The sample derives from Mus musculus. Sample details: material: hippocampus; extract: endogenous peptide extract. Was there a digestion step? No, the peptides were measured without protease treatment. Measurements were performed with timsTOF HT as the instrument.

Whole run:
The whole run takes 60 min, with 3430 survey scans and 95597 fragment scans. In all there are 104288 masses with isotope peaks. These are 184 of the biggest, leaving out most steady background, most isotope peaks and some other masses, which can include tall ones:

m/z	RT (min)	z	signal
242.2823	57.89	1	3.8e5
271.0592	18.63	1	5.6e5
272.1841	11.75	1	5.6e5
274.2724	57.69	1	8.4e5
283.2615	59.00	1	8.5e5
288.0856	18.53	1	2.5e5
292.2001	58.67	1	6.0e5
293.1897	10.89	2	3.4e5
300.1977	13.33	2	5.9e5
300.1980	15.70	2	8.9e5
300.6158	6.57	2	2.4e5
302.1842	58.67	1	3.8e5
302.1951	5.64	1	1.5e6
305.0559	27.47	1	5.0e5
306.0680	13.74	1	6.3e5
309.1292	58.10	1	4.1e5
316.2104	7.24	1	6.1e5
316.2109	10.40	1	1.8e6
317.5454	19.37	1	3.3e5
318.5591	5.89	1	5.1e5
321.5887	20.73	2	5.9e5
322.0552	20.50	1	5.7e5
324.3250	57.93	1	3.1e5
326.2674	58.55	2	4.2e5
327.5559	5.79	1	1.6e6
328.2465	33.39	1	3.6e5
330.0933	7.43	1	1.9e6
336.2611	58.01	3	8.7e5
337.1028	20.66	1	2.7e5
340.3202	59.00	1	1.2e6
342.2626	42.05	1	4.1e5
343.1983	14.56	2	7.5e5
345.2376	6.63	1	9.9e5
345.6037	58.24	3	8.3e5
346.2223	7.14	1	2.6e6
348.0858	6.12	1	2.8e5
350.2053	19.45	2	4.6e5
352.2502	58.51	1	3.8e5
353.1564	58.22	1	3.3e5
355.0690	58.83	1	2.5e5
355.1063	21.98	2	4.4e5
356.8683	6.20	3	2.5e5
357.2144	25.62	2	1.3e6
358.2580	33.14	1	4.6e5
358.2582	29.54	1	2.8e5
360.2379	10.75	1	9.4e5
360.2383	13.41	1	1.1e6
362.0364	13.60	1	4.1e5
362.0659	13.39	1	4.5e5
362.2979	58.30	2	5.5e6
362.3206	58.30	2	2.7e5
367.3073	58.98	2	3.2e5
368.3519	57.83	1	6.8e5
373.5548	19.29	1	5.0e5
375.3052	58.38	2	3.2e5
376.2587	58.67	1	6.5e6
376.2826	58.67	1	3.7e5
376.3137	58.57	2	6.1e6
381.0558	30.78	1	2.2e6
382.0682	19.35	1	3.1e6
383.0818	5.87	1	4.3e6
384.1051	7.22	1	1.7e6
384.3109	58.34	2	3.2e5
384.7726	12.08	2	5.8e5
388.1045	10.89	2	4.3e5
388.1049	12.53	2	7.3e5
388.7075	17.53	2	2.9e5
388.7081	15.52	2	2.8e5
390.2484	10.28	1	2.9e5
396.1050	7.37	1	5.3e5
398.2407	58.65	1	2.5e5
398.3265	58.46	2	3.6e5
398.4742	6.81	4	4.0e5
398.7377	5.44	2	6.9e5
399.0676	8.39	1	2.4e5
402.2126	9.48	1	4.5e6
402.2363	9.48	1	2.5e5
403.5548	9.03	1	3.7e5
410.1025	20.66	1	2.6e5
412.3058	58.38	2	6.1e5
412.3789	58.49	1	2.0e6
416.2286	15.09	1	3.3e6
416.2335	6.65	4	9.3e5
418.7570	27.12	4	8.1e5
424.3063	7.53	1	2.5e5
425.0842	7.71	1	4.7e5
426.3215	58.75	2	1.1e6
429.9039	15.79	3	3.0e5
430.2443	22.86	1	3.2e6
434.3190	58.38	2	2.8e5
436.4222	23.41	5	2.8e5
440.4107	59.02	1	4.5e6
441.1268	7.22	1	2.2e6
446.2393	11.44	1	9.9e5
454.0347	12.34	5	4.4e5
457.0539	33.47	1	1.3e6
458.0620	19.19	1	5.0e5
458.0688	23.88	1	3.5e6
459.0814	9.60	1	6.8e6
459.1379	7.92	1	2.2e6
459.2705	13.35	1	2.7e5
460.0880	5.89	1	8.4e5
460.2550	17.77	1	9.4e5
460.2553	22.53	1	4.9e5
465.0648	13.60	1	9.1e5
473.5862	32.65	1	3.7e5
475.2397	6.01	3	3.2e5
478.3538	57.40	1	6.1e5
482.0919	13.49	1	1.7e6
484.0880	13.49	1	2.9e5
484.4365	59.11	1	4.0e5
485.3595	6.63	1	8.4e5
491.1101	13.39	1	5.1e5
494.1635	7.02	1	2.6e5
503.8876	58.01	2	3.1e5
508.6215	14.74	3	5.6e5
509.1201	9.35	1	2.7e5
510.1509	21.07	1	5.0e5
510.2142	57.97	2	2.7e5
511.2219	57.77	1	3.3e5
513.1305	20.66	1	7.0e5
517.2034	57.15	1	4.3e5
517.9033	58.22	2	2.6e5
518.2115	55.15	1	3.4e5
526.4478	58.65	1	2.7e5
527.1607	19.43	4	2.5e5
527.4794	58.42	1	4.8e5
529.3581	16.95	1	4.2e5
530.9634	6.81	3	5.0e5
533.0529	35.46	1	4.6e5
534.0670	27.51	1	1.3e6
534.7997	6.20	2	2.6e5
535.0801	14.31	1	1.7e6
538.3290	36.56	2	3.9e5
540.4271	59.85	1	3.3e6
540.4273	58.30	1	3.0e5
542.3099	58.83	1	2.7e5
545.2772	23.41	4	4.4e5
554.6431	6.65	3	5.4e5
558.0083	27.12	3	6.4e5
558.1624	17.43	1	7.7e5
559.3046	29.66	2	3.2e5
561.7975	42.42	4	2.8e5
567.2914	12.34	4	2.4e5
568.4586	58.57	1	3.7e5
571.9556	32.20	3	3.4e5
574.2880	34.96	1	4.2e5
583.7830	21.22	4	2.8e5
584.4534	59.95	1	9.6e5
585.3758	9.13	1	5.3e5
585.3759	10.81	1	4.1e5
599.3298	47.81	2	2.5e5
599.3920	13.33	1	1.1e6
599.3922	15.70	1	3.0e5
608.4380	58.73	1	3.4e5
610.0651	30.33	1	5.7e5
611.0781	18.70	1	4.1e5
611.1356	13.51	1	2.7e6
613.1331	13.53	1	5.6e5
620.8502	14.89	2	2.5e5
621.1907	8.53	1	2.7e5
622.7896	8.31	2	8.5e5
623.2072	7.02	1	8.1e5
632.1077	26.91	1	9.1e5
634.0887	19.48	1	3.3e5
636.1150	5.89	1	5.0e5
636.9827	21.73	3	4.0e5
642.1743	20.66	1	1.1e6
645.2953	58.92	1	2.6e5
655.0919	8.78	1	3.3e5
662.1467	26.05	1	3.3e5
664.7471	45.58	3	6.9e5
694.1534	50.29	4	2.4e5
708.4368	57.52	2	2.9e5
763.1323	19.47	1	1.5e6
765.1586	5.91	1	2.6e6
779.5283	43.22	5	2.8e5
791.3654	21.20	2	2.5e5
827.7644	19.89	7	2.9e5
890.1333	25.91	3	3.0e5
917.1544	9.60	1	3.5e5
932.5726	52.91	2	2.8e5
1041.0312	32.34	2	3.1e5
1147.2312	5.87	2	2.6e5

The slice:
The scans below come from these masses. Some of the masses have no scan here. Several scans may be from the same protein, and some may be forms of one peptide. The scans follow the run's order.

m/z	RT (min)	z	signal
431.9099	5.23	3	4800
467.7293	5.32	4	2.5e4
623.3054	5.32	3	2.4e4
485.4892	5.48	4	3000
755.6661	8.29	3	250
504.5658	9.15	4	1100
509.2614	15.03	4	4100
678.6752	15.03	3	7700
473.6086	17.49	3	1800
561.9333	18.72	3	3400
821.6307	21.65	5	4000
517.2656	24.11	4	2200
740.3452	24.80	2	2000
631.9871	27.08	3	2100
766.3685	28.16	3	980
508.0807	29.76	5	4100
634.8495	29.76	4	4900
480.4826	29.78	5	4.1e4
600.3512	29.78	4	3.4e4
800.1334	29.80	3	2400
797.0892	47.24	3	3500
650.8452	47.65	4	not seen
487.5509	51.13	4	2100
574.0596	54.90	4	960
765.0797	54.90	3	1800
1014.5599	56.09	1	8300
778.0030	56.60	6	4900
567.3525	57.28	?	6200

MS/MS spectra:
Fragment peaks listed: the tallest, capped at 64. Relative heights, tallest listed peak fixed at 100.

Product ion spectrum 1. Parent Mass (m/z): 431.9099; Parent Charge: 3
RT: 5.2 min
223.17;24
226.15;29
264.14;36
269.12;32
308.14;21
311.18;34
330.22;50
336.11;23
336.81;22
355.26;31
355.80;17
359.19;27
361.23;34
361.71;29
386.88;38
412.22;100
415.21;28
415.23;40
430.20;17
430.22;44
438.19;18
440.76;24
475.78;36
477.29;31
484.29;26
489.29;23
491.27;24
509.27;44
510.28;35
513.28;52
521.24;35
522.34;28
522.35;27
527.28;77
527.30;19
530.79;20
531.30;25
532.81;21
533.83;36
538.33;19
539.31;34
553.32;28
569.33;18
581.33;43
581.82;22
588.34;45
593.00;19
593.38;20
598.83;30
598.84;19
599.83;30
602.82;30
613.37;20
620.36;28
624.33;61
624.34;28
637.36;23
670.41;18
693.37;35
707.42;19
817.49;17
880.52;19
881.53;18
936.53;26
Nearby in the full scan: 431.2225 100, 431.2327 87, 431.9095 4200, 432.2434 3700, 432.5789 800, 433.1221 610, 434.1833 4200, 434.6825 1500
Best hit: TQSPKKPPAKDP (prob. 0.99)
From: Clathrin coat assembly protein AP180 (Snap91, Q61548)
Assignments: {"264.14": "y5++", "359.19": "y3+", "412.22": "y4-H2O+", "430.22": "y4+", "440.76": "y8++", "489.29": "y9++", "509.27": "y5-H2O+", "527.28": "y5+", "532.81": "y10++", "581.33": "b11-NH3++", "624.33": "y6+", "880.52": "y8+"}

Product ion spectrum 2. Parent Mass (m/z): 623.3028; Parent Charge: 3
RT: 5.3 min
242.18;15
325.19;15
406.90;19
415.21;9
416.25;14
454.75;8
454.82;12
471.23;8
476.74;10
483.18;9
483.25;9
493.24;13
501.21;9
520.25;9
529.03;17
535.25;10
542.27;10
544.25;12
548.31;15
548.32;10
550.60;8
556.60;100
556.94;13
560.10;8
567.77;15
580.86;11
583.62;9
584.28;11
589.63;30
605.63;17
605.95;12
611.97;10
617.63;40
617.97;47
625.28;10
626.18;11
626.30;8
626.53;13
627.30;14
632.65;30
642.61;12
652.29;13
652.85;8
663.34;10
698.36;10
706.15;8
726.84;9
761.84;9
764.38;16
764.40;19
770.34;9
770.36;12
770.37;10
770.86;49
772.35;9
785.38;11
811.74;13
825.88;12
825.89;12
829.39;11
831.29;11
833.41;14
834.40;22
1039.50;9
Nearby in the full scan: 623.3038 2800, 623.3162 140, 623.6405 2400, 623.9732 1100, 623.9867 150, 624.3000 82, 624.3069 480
Best hit: SIKSNSPDSSTDTSGKRT (prob. 0.99)
From: Poly(A) RNA polymerase, mitochondrial (Mtpap, Q9D0D3)
Assignments: {"325.19": "y6++", "415.21": "b8++", "416.25": "b4+", "476.74": "y9++", "493.24": "b10-H2O++", "520.25": "y10++", "544.25": "b11-NH3++", "548.31": "y5+", "556.60": "y16+++", "617.63": "p-NH3+++", "626.30": "y12++", "652.29": "b13-NH3++", "726.84": "y14++", "761.84": "y15-NH3++", "764.38": "y7+", "770.36": "y15++", "825.88": "y16-NH3++", "829.39": "b8+", "834.40": "y16++", "1039.50": "y10+"}

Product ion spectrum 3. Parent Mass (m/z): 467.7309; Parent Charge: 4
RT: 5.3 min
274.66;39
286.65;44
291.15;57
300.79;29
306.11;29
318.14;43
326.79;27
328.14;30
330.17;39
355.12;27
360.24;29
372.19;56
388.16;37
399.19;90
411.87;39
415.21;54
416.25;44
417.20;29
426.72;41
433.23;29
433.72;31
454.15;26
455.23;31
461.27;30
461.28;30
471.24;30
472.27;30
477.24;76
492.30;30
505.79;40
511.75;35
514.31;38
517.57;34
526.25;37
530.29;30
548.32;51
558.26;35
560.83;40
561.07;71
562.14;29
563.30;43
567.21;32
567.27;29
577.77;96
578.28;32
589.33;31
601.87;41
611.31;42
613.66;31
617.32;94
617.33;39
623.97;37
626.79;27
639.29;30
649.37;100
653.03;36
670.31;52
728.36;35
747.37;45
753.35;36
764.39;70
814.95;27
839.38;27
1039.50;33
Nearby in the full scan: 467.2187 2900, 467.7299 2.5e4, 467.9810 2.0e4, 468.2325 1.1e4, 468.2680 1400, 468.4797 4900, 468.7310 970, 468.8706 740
The same neutral mass as scan 2, at another charge and at about the same time. Recurring here: that scan's b4+, b8++, y5+, y7+ and y10+.
Best hit: SIKSNSPDSSTDTSGKRT (prob. 0.99)
From: Poly(A) RNA polymerase, mitochondrial (Mtpap, Q9D0D3)
Assignments: {"274.66": "y5++", "415.21": "b8++", "416.25": "b4+", "433.23": "y8++", "461.28": "y4+", "511.75": "y10-NH3++", "530.29": "b5+", "548.32": "y5+", "577.77": "y11++", "589.33": "a6+", "617.33": "b6+", "649.37": "y6+", "747.37": "y7-NH3+", "764.39": "y7+", "1039.50": "y10+"}

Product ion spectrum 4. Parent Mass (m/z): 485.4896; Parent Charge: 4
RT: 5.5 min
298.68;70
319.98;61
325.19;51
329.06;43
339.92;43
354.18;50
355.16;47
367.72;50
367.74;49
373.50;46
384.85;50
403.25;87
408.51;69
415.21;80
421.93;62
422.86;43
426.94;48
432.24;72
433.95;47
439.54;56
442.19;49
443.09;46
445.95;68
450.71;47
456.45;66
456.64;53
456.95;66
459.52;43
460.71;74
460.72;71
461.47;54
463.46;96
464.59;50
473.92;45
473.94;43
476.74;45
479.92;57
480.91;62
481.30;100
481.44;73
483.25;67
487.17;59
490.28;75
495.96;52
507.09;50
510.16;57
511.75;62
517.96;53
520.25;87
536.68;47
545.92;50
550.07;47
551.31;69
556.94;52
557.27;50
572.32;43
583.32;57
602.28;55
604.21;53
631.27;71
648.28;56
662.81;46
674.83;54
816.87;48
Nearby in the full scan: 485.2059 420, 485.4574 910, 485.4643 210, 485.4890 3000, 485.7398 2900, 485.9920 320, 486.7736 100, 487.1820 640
Relative to scan 2, this peptide measures about 71.04 Da heavier. Shared peaks include that scan's y6++, y9++ and y10++.
Best hit: ASIKSNSPDSSTDTSGKRT (prob. 0.60)
From: Poly(A) RNA polymerase, mitochondrial (Mtpap, Q9D0D3), if the peptide is right
Assignments: {"325.19": "y6++", "476.74": "y9++", "511.75": "y10-NH3++", "520.25": "y10++", "583.32": "b6-H2O+"}

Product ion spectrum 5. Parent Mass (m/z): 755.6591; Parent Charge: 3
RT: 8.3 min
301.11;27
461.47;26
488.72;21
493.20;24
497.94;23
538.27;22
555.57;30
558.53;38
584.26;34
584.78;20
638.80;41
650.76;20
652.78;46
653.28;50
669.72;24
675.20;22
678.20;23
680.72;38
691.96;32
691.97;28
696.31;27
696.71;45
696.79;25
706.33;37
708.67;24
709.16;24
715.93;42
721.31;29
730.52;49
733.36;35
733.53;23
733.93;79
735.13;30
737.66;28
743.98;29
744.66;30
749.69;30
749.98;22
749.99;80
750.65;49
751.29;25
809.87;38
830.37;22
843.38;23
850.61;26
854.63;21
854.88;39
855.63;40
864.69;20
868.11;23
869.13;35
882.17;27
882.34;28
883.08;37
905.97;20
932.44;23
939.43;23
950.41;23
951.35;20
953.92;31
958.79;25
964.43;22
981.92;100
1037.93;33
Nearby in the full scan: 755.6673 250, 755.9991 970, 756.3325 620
Best hit: SSQGGYSRNTEHSMNYQYR (prob. 0.90)
From: Interleukin enhancer-binding factor 3 (Ilf3, Q9Z1X4)
Assignments: {"584.26": "b11++", "652.78": "b12++", "696.31": "b13++", "749.99": "p-NH3+++", "843.38": "y13++", "981.92": "y16++"}

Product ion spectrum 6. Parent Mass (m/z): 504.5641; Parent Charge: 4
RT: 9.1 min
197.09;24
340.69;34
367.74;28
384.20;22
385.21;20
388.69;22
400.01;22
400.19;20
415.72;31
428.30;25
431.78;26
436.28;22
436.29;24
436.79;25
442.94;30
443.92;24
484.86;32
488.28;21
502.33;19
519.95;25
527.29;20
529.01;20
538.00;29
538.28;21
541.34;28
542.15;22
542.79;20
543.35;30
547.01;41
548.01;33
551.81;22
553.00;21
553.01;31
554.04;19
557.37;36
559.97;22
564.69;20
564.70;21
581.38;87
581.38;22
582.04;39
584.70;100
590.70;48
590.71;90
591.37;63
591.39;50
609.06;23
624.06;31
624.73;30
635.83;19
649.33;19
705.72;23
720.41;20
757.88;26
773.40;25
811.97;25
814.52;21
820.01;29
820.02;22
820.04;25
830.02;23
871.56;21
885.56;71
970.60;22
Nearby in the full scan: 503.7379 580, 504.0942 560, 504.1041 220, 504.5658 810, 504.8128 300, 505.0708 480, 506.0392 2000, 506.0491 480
Best hit: none found

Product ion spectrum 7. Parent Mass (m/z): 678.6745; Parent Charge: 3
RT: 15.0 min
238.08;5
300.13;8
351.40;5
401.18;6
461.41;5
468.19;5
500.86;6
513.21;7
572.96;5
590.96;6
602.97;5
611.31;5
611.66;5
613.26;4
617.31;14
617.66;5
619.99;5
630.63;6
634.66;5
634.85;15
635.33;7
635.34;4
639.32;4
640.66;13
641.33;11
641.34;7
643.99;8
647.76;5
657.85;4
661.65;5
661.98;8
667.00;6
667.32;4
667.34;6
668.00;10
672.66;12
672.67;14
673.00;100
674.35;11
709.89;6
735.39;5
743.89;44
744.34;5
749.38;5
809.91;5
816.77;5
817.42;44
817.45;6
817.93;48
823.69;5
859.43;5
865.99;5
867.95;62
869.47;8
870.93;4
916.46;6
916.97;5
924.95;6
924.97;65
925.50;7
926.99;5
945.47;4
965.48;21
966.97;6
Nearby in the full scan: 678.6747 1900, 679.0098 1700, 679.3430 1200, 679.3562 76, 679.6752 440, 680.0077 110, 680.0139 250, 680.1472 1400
Best hit: NANTFMSPQQRWRAKAQ (prob. 0.90)
From: Matrix Gla protein (Mgp, P19788)
Assignments: {"300.13": "b3+", "401.18": "b4+", "634.85": "y10++", "640.66": "y16+++", "672.67": "p-H2O+++", "673.00": "p-NH3+++", "743.89": "y12++", "817.42": "y13++", "817.93": "y13++ 13C", "859.43": "y14-NH3++", "867.95": "y14++", "916.46": "y15-NH3++", "924.97": "y15++"}

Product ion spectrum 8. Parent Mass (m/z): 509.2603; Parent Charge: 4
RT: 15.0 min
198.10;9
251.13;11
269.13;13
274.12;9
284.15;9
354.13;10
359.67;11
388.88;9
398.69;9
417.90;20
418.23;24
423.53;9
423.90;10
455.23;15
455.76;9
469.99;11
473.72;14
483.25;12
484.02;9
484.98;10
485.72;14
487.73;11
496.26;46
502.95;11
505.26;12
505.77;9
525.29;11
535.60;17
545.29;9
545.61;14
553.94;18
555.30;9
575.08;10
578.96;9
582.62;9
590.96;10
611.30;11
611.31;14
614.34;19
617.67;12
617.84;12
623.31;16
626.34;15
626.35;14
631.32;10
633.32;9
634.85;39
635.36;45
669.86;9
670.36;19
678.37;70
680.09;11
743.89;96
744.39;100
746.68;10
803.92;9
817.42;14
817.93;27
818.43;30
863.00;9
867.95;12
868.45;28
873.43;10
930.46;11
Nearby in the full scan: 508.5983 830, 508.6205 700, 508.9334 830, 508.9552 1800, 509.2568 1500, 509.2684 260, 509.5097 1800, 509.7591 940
The same neutral mass as scan 7, at another charge and at about the same time. Shared peaks include that scan's y10++, y12++, y13++ and y14++.
Best hit: NANTFMSPQQRWRAKAQ (prob. 0.90)
From: Matrix Gla protein (Mgp, P19788)
Assignments: {"496.26": "y12+++", "545.29": "y13+++", "578.96": "y14+++", "626.34": "y10-NH3++", "634.85": "y10++", "635.36": "y10++ 13C", "669.86": "y11-NH3++", "678.37": "y11++", "743.89": "y12++", "744.39": "y12++ 13C", "817.42": "y13++", "817.93": "y13++ 13C", "818.43": "y13++ 13C2", "867.95": "y14++"}

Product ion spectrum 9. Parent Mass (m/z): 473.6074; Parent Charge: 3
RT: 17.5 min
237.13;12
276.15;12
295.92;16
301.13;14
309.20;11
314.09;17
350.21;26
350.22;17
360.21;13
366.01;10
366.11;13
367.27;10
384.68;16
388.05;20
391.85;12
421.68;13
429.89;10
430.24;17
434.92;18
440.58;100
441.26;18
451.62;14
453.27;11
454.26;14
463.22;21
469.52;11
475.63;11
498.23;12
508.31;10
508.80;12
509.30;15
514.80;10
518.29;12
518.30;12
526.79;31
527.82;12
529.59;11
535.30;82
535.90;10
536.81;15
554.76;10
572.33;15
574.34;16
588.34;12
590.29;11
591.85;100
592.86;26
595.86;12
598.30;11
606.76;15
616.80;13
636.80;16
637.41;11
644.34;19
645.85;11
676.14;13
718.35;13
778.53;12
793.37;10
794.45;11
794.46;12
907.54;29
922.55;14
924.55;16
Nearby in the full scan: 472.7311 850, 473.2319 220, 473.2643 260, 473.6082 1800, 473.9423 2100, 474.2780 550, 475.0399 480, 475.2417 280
Best hit: VHLPLRQIGEKE (prob. 0.65)
From: Calcium uniporter protein, mitochondrial (Mcu, Q3UMR5), if the peptide is right
Assignments: {"276.15": "y2+", "350.22": "b3+", "430.24": "y7++", "440.58": "y11+++", "526.79": "y9-NH3++", "535.30": "y9++", "572.33": "b10++", "591.85": "y10++"}

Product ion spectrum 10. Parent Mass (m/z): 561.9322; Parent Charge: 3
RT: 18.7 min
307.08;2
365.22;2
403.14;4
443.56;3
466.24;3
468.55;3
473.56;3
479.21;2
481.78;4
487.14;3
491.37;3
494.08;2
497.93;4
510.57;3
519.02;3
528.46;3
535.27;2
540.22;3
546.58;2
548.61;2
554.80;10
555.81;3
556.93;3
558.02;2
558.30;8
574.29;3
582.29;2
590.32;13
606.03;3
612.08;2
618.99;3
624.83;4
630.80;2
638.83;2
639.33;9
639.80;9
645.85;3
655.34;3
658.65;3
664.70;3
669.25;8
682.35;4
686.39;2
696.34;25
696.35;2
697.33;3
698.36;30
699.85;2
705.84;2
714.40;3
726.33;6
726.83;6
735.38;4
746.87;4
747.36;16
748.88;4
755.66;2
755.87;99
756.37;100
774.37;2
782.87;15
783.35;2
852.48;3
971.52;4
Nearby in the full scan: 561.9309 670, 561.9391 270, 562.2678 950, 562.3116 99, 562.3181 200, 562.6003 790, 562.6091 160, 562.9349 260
Best hit: (ac)-MDSEAHEKRPPMLT (prob. 0.99)
From: Mitochondrial nicotinamide adenine dinucleotide transporter SLC25A51 (Slc25a51, Q5HZI9)
Assignments: {"466.24": "AHEK internal", "487.14": "b4-H2O+", "554.80": "y9++", "558.30": "y5+", "590.32": "y10++", "645.85": "y11-H2O++", "698.36": "y12++", "714.40": "y6+", "726.33": "b12++", "726.83": "b12++ 13C", "746.87": "y13-H2O++", "747.36": "y13-NH3++", "755.87": "y13++", "756.37": "y13++ 13C", "774.37": "b13-NH3++", "782.87": "b13++", "971.52": "y8+"}

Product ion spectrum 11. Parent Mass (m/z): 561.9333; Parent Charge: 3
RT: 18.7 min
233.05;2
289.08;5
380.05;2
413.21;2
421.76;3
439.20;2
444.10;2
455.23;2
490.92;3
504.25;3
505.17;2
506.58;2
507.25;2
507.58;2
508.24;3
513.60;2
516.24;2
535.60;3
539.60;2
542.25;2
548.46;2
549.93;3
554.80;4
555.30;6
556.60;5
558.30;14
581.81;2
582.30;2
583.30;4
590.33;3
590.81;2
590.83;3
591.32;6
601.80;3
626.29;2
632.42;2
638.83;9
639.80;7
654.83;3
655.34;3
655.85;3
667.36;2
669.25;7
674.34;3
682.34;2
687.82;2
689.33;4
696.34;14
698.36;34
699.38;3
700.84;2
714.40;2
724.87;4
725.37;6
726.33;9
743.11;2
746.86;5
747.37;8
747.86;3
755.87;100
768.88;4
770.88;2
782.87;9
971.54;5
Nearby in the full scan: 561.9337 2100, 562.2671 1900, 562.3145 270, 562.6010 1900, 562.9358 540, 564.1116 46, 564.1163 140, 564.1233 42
Same precursor as scan 10 and at about the same time. Recurring here: scan 10's b13++, y5+, y6+, y8+, y9++, y10++, y12++ and y13++.
Best hit: (ac)-MDSEAHEKRPPMLT (prob. 0.99)
From: Mitochondrial nicotinamide adenine dinucleotide transporter SLC25A51 (Slc25a51, Q5HZI9)
Assignments: {"289.08": "b2+", "504.25": "y13+++", "554.80": "y9++", "558.30": "y5+", "581.81": "y10-NH3++", "590.33": "y10++", "590.83": "y10++ 13C", "654.83": "y11++", "655.34": "y11++ 13C", "698.36": "y12++", "714.40": "y6+", "726.33": "b12++", "746.86": "y13-H2O++", "747.37": "y13-NH3++", "755.87": "y13++", "782.87": "b13++", "971.54": "y8+"}

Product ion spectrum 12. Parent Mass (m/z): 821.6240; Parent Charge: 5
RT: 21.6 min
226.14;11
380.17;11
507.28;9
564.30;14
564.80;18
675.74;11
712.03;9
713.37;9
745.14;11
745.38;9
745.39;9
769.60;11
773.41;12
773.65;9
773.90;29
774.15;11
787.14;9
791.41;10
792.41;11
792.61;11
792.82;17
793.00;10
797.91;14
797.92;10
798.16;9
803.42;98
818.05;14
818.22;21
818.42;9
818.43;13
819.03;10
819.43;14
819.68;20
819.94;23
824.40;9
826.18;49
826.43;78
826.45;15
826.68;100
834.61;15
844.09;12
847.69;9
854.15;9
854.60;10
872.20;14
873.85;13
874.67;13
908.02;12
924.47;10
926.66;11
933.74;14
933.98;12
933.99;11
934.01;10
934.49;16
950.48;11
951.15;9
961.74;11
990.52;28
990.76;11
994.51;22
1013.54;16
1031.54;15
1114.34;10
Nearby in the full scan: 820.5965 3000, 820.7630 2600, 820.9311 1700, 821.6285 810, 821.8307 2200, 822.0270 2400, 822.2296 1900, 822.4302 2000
Best hit: no peptide assigned

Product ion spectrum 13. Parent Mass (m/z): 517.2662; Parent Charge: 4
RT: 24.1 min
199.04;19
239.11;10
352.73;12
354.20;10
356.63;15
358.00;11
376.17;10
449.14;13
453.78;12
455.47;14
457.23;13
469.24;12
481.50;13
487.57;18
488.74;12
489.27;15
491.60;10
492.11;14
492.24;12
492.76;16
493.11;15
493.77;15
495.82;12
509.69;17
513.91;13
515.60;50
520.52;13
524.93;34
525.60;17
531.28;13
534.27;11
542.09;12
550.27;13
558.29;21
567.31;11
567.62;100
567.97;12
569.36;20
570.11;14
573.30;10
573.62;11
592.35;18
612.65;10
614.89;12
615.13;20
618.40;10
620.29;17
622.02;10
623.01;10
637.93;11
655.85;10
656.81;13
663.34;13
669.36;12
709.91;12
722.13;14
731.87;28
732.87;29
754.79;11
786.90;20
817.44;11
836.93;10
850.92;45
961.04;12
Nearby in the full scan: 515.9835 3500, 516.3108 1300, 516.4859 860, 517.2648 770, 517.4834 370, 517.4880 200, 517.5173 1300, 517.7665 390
Best hit: THHLMVHGNERFIQYLA (prob. 0.90)
From: Clathrin coat assembly protein AP180 (Snap91, Q61548)
Assignments: {"239.11": "b2+", "376.17": "b3+", "457.23": "b8++", "524.93": "b13+++", "567.62": "b14+++", "620.29": "b5+", "656.81": "b11++", "786.90": "b13++", "836.93": "y14-H2O++", "850.92": "b14++"}

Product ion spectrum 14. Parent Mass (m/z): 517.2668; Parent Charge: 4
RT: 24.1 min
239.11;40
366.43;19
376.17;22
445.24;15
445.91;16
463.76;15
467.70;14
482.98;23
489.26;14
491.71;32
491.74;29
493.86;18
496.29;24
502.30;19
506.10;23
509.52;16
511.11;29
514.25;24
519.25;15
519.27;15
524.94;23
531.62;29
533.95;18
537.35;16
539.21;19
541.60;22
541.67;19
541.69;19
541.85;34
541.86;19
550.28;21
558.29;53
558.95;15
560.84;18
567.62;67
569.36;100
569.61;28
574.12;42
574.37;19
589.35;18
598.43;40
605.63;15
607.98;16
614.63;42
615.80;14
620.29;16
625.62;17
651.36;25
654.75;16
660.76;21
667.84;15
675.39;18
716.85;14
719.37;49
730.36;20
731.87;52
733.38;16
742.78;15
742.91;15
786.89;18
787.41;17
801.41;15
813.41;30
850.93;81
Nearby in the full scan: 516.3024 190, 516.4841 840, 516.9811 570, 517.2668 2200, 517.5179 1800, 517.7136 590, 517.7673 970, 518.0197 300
The same precursor as scan 13 and at about the same time. Recurring here: scan 13's b2+, b3+, b5+, b13++, b13+++, b14++ and b14+++.
Best hit: THHLMVHGNERFIQYLA (prob. 0.99)
From: Clathrin coat assembly protein AP180 (Snap91, Q61548)
Assignments: {"239.11": "b2+", "376.17": "b3+", "489.26": "b4+", "514.25": "b9++", "519.25": "HHLM internal", "524.94": "b13+++", "567.62": "b14+++", "620.29": "b5+", "719.37": "b6+", "730.36": "b12++", "786.89": "b13++", "850.93": "b14++"}

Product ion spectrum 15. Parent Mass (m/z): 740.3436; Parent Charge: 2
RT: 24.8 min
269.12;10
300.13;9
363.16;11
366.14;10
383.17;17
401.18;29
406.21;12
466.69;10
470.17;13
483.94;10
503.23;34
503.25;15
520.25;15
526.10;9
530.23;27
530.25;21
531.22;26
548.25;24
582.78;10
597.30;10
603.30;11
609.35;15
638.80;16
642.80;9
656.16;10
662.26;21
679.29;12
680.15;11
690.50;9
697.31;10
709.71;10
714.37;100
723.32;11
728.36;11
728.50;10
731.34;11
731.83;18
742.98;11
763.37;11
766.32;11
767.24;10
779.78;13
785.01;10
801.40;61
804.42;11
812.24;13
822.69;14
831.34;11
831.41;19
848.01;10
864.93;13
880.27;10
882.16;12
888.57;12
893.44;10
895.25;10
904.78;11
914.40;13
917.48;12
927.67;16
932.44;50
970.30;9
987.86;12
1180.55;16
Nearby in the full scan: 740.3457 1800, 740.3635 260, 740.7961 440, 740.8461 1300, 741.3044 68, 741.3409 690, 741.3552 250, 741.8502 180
Best hit: NANTFMSPQQRW (prob. 0.90)
From: Matrix Gla protein (Mgp, P19788)
Assignments: {"300.13": "b3+", "363.16": "NTF internal", "383.17": "b4-H2O+", "401.18": "b4+", "530.23": "b5-H2O+", "531.22": "b5-NH3+", "548.25": "b5+", "638.80": "y10-H2O++", "662.26": "b6-NH3+", "679.29": "b6+", "714.37": "y5+", "731.34": "p-H2O++", "731.83": "p-NH3++", "766.32": "b7+", "801.40": "y6+", "932.44": "y7+", "1180.55": "y9+"}

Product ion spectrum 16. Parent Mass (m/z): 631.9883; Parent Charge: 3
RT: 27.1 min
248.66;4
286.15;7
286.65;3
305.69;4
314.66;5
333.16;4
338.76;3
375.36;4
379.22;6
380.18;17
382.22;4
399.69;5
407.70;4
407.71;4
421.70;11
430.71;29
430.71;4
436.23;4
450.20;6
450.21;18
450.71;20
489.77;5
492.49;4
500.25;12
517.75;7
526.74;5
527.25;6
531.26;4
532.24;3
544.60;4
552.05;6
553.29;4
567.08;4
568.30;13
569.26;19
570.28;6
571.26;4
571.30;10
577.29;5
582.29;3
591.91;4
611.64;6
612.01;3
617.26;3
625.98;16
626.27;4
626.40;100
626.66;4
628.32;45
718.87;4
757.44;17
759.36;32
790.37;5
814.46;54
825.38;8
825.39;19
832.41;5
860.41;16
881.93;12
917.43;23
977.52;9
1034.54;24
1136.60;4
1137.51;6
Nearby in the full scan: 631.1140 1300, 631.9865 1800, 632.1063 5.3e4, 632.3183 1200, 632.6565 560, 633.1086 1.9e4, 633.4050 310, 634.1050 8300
Best hit: RGASQAGMTGYGMPRQIL (prob. 0.99)
From: Transgelin-2 (Tagln2, Q9WVA4)
Assignments: {"286.15": "b6++", "314.66": "b7++", "379.22": "y6++", "380.18": "b8++", "382.22": "PRQ internal", "421.70": "b9-H2O++", "430.71": "b9++", "450.21": "b10-H2O++", "450.71": "b10-NH3++", "500.25": "b5+", "532.24": "b11-NH3++", "553.29": "b6-H2O+", "568.30": "y10++", "569.26": "b12++", "571.30": "b6+", "625.98": "p-H2O+++", "626.27": "b13-NH3++", "626.40": "y5+", "628.32": "b7+", "757.44": "y6+", "759.36": "b8+", "814.46": "y7+", "825.38": "b16++", "832.41": "y16-NH3++", "860.41": "b9+", "881.93": "b17++", "917.43": "b10+", "977.52": "y8+", "1034.54": "y9+", "1137.51": "b12+"}

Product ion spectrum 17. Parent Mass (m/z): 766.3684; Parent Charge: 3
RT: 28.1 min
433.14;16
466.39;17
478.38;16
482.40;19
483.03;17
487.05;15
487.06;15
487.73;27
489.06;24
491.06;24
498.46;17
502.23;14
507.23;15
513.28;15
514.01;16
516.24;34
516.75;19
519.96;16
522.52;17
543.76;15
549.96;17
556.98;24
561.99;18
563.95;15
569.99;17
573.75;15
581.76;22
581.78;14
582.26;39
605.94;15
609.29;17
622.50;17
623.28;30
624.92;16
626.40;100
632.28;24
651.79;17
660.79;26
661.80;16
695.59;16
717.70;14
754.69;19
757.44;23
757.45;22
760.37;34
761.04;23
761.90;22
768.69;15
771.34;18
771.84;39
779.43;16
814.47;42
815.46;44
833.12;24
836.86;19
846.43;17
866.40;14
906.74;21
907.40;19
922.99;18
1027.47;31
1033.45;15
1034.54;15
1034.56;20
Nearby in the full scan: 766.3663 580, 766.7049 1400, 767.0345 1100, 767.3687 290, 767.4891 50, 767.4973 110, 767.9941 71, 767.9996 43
Against scan 16, this peptide measures about 403.14 Da heavier. The peaks in common include that scan's y5+, y6+, y7+ and y9+. Moved by the same mass, divided by the ion's charge: scan 16's b6++ to 487.73 (b10++ here), b7++ to 516.24 (b11++ here), b8++ to 581.76 (b12++ here), b9++ to 632.28 (b13++ here).
Best hit: MGTNRGASQAGMTGYGMPRQIL (prob. 0.90)
From: Transgelin-2 (Tagln2, Q9WVA4)
Assignments: {"487.73": "b10++", "507.23": "b11-H2O++", "516.24": "b11++", "581.76": "b12++", "623.28": "b13-H2O++", "626.40": "y5+", "632.28": "b13++", "651.79": "b14-H2O++", "660.79": "b14++", "757.44": "y6+", "760.37": "p-H2O+++", "814.47": "y7+", "1034.54": "y9+"}

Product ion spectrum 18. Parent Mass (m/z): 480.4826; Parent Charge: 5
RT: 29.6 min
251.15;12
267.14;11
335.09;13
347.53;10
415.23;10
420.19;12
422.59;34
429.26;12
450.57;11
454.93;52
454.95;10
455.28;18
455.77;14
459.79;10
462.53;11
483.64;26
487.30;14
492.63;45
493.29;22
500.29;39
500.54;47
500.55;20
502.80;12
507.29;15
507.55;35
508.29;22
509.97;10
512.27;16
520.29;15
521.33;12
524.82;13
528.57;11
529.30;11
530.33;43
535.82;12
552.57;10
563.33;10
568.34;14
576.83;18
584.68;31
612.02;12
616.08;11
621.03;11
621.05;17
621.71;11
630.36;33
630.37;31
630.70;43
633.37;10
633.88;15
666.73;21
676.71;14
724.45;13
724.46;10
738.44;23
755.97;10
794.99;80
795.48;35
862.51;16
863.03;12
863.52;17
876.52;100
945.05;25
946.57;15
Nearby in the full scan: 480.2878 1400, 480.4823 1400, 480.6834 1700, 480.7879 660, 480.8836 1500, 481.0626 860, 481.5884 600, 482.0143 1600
Best hit: (ac)-AEARKRRELLPLIYHHLLQ (prob. 0.90)
From: Treacle protein (Tcof1, O08784)
Assignments: {"422.59": "b10+++", "454.93": "b11+++", "455.77": "b7++", "492.63": "b12+++", "520.29": "b8++", "530.33": "b13+++", "576.83": "b9++", "584.68": "b14+++", "630.36": "b15+++", "630.70": "b15+++ 13C", "633.37": "b10++", "738.44": "b12++", "794.99": "b13++", "876.52": "b14++", "945.05": "b15++"}

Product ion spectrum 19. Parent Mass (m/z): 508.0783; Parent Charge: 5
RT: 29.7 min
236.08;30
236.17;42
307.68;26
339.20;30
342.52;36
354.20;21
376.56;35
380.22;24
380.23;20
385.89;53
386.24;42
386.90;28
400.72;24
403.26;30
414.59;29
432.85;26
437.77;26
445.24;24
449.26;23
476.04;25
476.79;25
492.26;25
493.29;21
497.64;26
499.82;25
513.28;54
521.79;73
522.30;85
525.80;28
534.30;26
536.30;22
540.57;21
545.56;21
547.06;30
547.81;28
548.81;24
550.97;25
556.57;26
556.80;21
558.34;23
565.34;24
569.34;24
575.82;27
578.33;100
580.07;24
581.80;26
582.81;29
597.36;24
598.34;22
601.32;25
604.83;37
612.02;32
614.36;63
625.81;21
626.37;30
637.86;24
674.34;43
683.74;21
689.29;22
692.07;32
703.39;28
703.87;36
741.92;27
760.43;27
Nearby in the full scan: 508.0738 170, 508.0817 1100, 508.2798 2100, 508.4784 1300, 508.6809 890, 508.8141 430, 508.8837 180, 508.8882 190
Best hit: RTKIDWNKILSYKIGKEMQNA (prob. 0.90)
From: F-actin-capping protein subunit alpha-1 (Capza1, P47753) (or a close relative)
Assignments: {"307.68": "b5++", "385.89": "b9+++", "386.24": "b3+", "400.72": "b6++", "513.28": "b8-NH3++", "521.79": "b8++", "522.30": "b8++ 13C", "569.34": "b9-H2O++", "578.33": "b9++", "614.36": "b5+", "625.81": "y11-H2O++", "626.37": "b10-NH3++", "692.07": "b17+++", "760.43": "y19+++"}

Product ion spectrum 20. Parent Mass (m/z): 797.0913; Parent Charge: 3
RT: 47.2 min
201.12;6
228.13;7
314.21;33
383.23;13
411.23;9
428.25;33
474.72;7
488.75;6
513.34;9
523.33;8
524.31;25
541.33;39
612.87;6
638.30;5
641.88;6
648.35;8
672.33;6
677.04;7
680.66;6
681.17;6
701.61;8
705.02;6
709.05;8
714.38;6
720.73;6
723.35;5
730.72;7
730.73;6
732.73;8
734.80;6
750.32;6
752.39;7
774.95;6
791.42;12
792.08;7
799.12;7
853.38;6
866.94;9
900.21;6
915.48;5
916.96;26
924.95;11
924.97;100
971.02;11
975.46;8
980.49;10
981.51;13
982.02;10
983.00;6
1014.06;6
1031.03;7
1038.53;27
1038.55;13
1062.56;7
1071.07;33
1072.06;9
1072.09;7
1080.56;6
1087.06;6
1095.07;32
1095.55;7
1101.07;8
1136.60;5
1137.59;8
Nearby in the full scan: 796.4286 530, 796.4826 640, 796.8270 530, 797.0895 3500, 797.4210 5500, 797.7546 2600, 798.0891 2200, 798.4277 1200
Best hit: SLLNLPGIRSFVDKVGESNNMV (prob. 0.90)
From: Vesicle transport protein GOT1B (Golt1b, Q9CR60)
Assignments: {"201.12": "b2+", "228.13": "LN internal", "314.21": "b3+", "411.23": "b4-NH3+", "428.25": "b4+", "513.34": "a5+", "523.33": "b5-H2O+", "524.31": "b5-NH3+", "541.33": "b5+", "750.32": "y7+", "791.42": "p-NH3+++", "924.97": "y17++", "981.51": "y18++", "1014.06": "b19++", "1038.53": "y19++", "1062.56": "b20-NH3++", "1071.07": "b20++", "1095.07": "y20++", "1136.60": "b21++"}

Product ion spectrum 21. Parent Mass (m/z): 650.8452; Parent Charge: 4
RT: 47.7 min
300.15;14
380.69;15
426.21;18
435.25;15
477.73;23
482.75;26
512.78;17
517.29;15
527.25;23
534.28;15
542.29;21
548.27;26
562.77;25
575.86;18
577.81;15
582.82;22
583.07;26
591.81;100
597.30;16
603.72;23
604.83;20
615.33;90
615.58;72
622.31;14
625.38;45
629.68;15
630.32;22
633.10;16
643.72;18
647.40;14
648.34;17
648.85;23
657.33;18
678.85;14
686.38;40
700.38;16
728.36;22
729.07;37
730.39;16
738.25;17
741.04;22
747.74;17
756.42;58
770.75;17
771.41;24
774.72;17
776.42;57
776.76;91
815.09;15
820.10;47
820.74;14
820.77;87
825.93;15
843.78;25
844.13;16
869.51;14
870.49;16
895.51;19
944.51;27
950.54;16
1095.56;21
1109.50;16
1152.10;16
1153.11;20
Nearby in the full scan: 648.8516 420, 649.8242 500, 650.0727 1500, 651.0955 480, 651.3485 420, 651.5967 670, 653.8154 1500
Best hit: AAMSGQGIDRHLFALYIMSRLLH (prob. 0.90)
From: Palmitoyl thioesterase CPT1C (Cpt1c, Q8BGD5)
Assignments: {"435.25": "y7++", "562.77": "b11++", "615.33": "y21++++", "615.58": "y21++++ 13C", "625.38": "y5+", "728.36": "b14++", "756.42": "y6+", "776.42": "y20+++", "776.76": "y20+++ 13C", "820.10": "y21+++", "843.78": "y22+++", "869.51": "y7+"}

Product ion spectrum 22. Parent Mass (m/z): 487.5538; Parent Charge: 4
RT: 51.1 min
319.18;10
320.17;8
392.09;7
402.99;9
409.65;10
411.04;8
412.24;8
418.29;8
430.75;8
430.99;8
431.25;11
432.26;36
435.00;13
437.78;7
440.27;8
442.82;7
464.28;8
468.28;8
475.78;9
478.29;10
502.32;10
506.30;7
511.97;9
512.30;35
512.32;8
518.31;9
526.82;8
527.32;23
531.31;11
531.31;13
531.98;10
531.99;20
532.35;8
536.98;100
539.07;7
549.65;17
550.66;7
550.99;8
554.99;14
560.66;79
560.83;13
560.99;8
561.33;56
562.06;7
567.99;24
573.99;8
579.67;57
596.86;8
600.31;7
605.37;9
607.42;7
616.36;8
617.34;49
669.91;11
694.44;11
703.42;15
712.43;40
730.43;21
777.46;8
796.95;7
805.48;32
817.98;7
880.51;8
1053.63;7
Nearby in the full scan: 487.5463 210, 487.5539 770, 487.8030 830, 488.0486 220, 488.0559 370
Best hit: none found

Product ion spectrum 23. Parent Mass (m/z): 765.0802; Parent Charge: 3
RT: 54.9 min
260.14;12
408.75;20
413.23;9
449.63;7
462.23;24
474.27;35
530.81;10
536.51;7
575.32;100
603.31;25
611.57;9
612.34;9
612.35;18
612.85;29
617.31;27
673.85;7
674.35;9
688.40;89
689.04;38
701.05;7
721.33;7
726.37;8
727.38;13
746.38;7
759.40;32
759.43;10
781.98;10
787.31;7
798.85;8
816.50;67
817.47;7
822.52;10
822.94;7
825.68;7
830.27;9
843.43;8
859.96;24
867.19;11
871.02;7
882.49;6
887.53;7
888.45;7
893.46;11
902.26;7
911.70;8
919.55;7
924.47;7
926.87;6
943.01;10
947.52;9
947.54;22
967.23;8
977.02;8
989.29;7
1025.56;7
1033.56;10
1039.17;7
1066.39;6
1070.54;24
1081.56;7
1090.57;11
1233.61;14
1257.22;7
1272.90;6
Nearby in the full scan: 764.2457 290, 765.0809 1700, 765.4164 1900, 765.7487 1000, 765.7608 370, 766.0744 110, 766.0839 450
Best hit: LDLAGRDLTDYLMKILTERG (prob. 0.90)
From: Actin, cytoplasmic 2 (Actg1, P63260) (or a close relative)
Assignments: {"260.14": "MK internal", "408.75": "y7++", "413.23": "b4+", "462.23": "y4+", "474.27": "y8++", "530.81": "y9++", "575.32": "y5+", "612.34": "y10++", "617.31": "b11++", "673.85": "b12++", "674.35": "b12++ 13C", "688.40": "y6+", "689.04": "y18+++", "727.38": "y19+++", "759.40": "p-NH3+++", "816.50": "y7+", "859.96": "b15++", "947.54": "y8+", "1070.54": "b10+", "1081.56": "y19-H2O++", "1090.57": "y19++", "1233.61": "b11+"}

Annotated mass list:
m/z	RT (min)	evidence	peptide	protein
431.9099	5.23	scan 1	TQSPKKPPAKDP	Snap91
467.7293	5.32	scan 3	SIKSNSPDSSTDTSGKRT	Mtpap
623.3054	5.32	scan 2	SIKSNSPDSSTDTSGKRT	Mtpap
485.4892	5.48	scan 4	ASIKSNSPDSSTDTSGKRT (uncertain)	Mtpap, if the peptide is right
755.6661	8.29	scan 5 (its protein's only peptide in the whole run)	SSQGGYSRNTEHSMNYQYR	Ilf3 (rests on one peptide)
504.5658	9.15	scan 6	no label	-
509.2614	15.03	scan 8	NANTFMSPQQRWRAKAQ	Mgp
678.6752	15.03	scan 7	NANTFMSPQQRWRAKAQ	Mgp
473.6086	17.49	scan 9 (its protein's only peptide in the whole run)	VHLPLRQIGEKE (uncertain)	Mcu, if the peptide is right (rests on one peptide)
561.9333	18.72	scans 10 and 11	(ac)-MDSEAHEKRPPMLT	Slc25a51
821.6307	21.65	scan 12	no label	-
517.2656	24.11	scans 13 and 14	THHLMVHGNERFIQYLA	Snap91
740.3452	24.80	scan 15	NANTFMSPQQRW	Mgp
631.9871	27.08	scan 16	RGASQAGMTGYGMPRQIL	Tagln2
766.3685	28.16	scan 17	MGTNRGASQAGMTGYGMPRQIL	Tagln2
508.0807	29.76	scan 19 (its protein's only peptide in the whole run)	RTKIDWNKILSYKIGKEMQNA	Capza1 (or a close relative) (rests on one peptide)
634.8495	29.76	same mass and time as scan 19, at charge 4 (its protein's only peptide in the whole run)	RTKIDWNKILSYKIGKEMQNA	Capza1 (or a close relative) (rests on one peptide)
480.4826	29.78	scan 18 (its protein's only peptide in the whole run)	(ac)-AEARKRRELLPLIYHHLLQ	Tcof1 (rests on one peptide)
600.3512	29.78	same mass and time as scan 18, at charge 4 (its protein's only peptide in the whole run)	(ac)-AEARKRRELLPLIYHHLLQ	Tcof1 (rests on one peptide)
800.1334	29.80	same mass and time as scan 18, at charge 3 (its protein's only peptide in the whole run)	(ac)-AEARKRRELLPLIYHHLLQ	Tcof1 (rests on one peptide)
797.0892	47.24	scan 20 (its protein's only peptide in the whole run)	SLLNLPGIRSFVDKVGESNNMV	Golt1b (rests on one peptide)
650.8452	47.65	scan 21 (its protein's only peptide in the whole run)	AAMSGQGIDRHLFALYIMSRLLH	Cpt1c (rests on one peptide)
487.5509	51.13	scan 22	no label	-
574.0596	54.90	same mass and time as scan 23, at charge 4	LDLAGRDLTDYLMKILTERG	Actg1 (or a close relative)
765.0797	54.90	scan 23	LDLAGRDLTDYLMKILTERG	Actg1 (or a close relative)
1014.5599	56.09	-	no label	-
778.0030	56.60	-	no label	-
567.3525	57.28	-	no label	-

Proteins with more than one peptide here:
- Scans 1, 13 and 14: 2 peptides of Clathrin coat assembly protein AP180 (Snap91, Q61548). These scans cover residues 82-98 and 880-891 of its 901 residues.
- Scans 7, 8 and 15: 2 peptides of Matrix Gla protein (Mgp, P19788). These scans cover residues 39-55 of its 104 residues.
- Scans 16 and 17: 2 peptides of Transgelin-2 (Tagln2, Q9WVA4). These scans cover residues 178-199 of its 199 residues.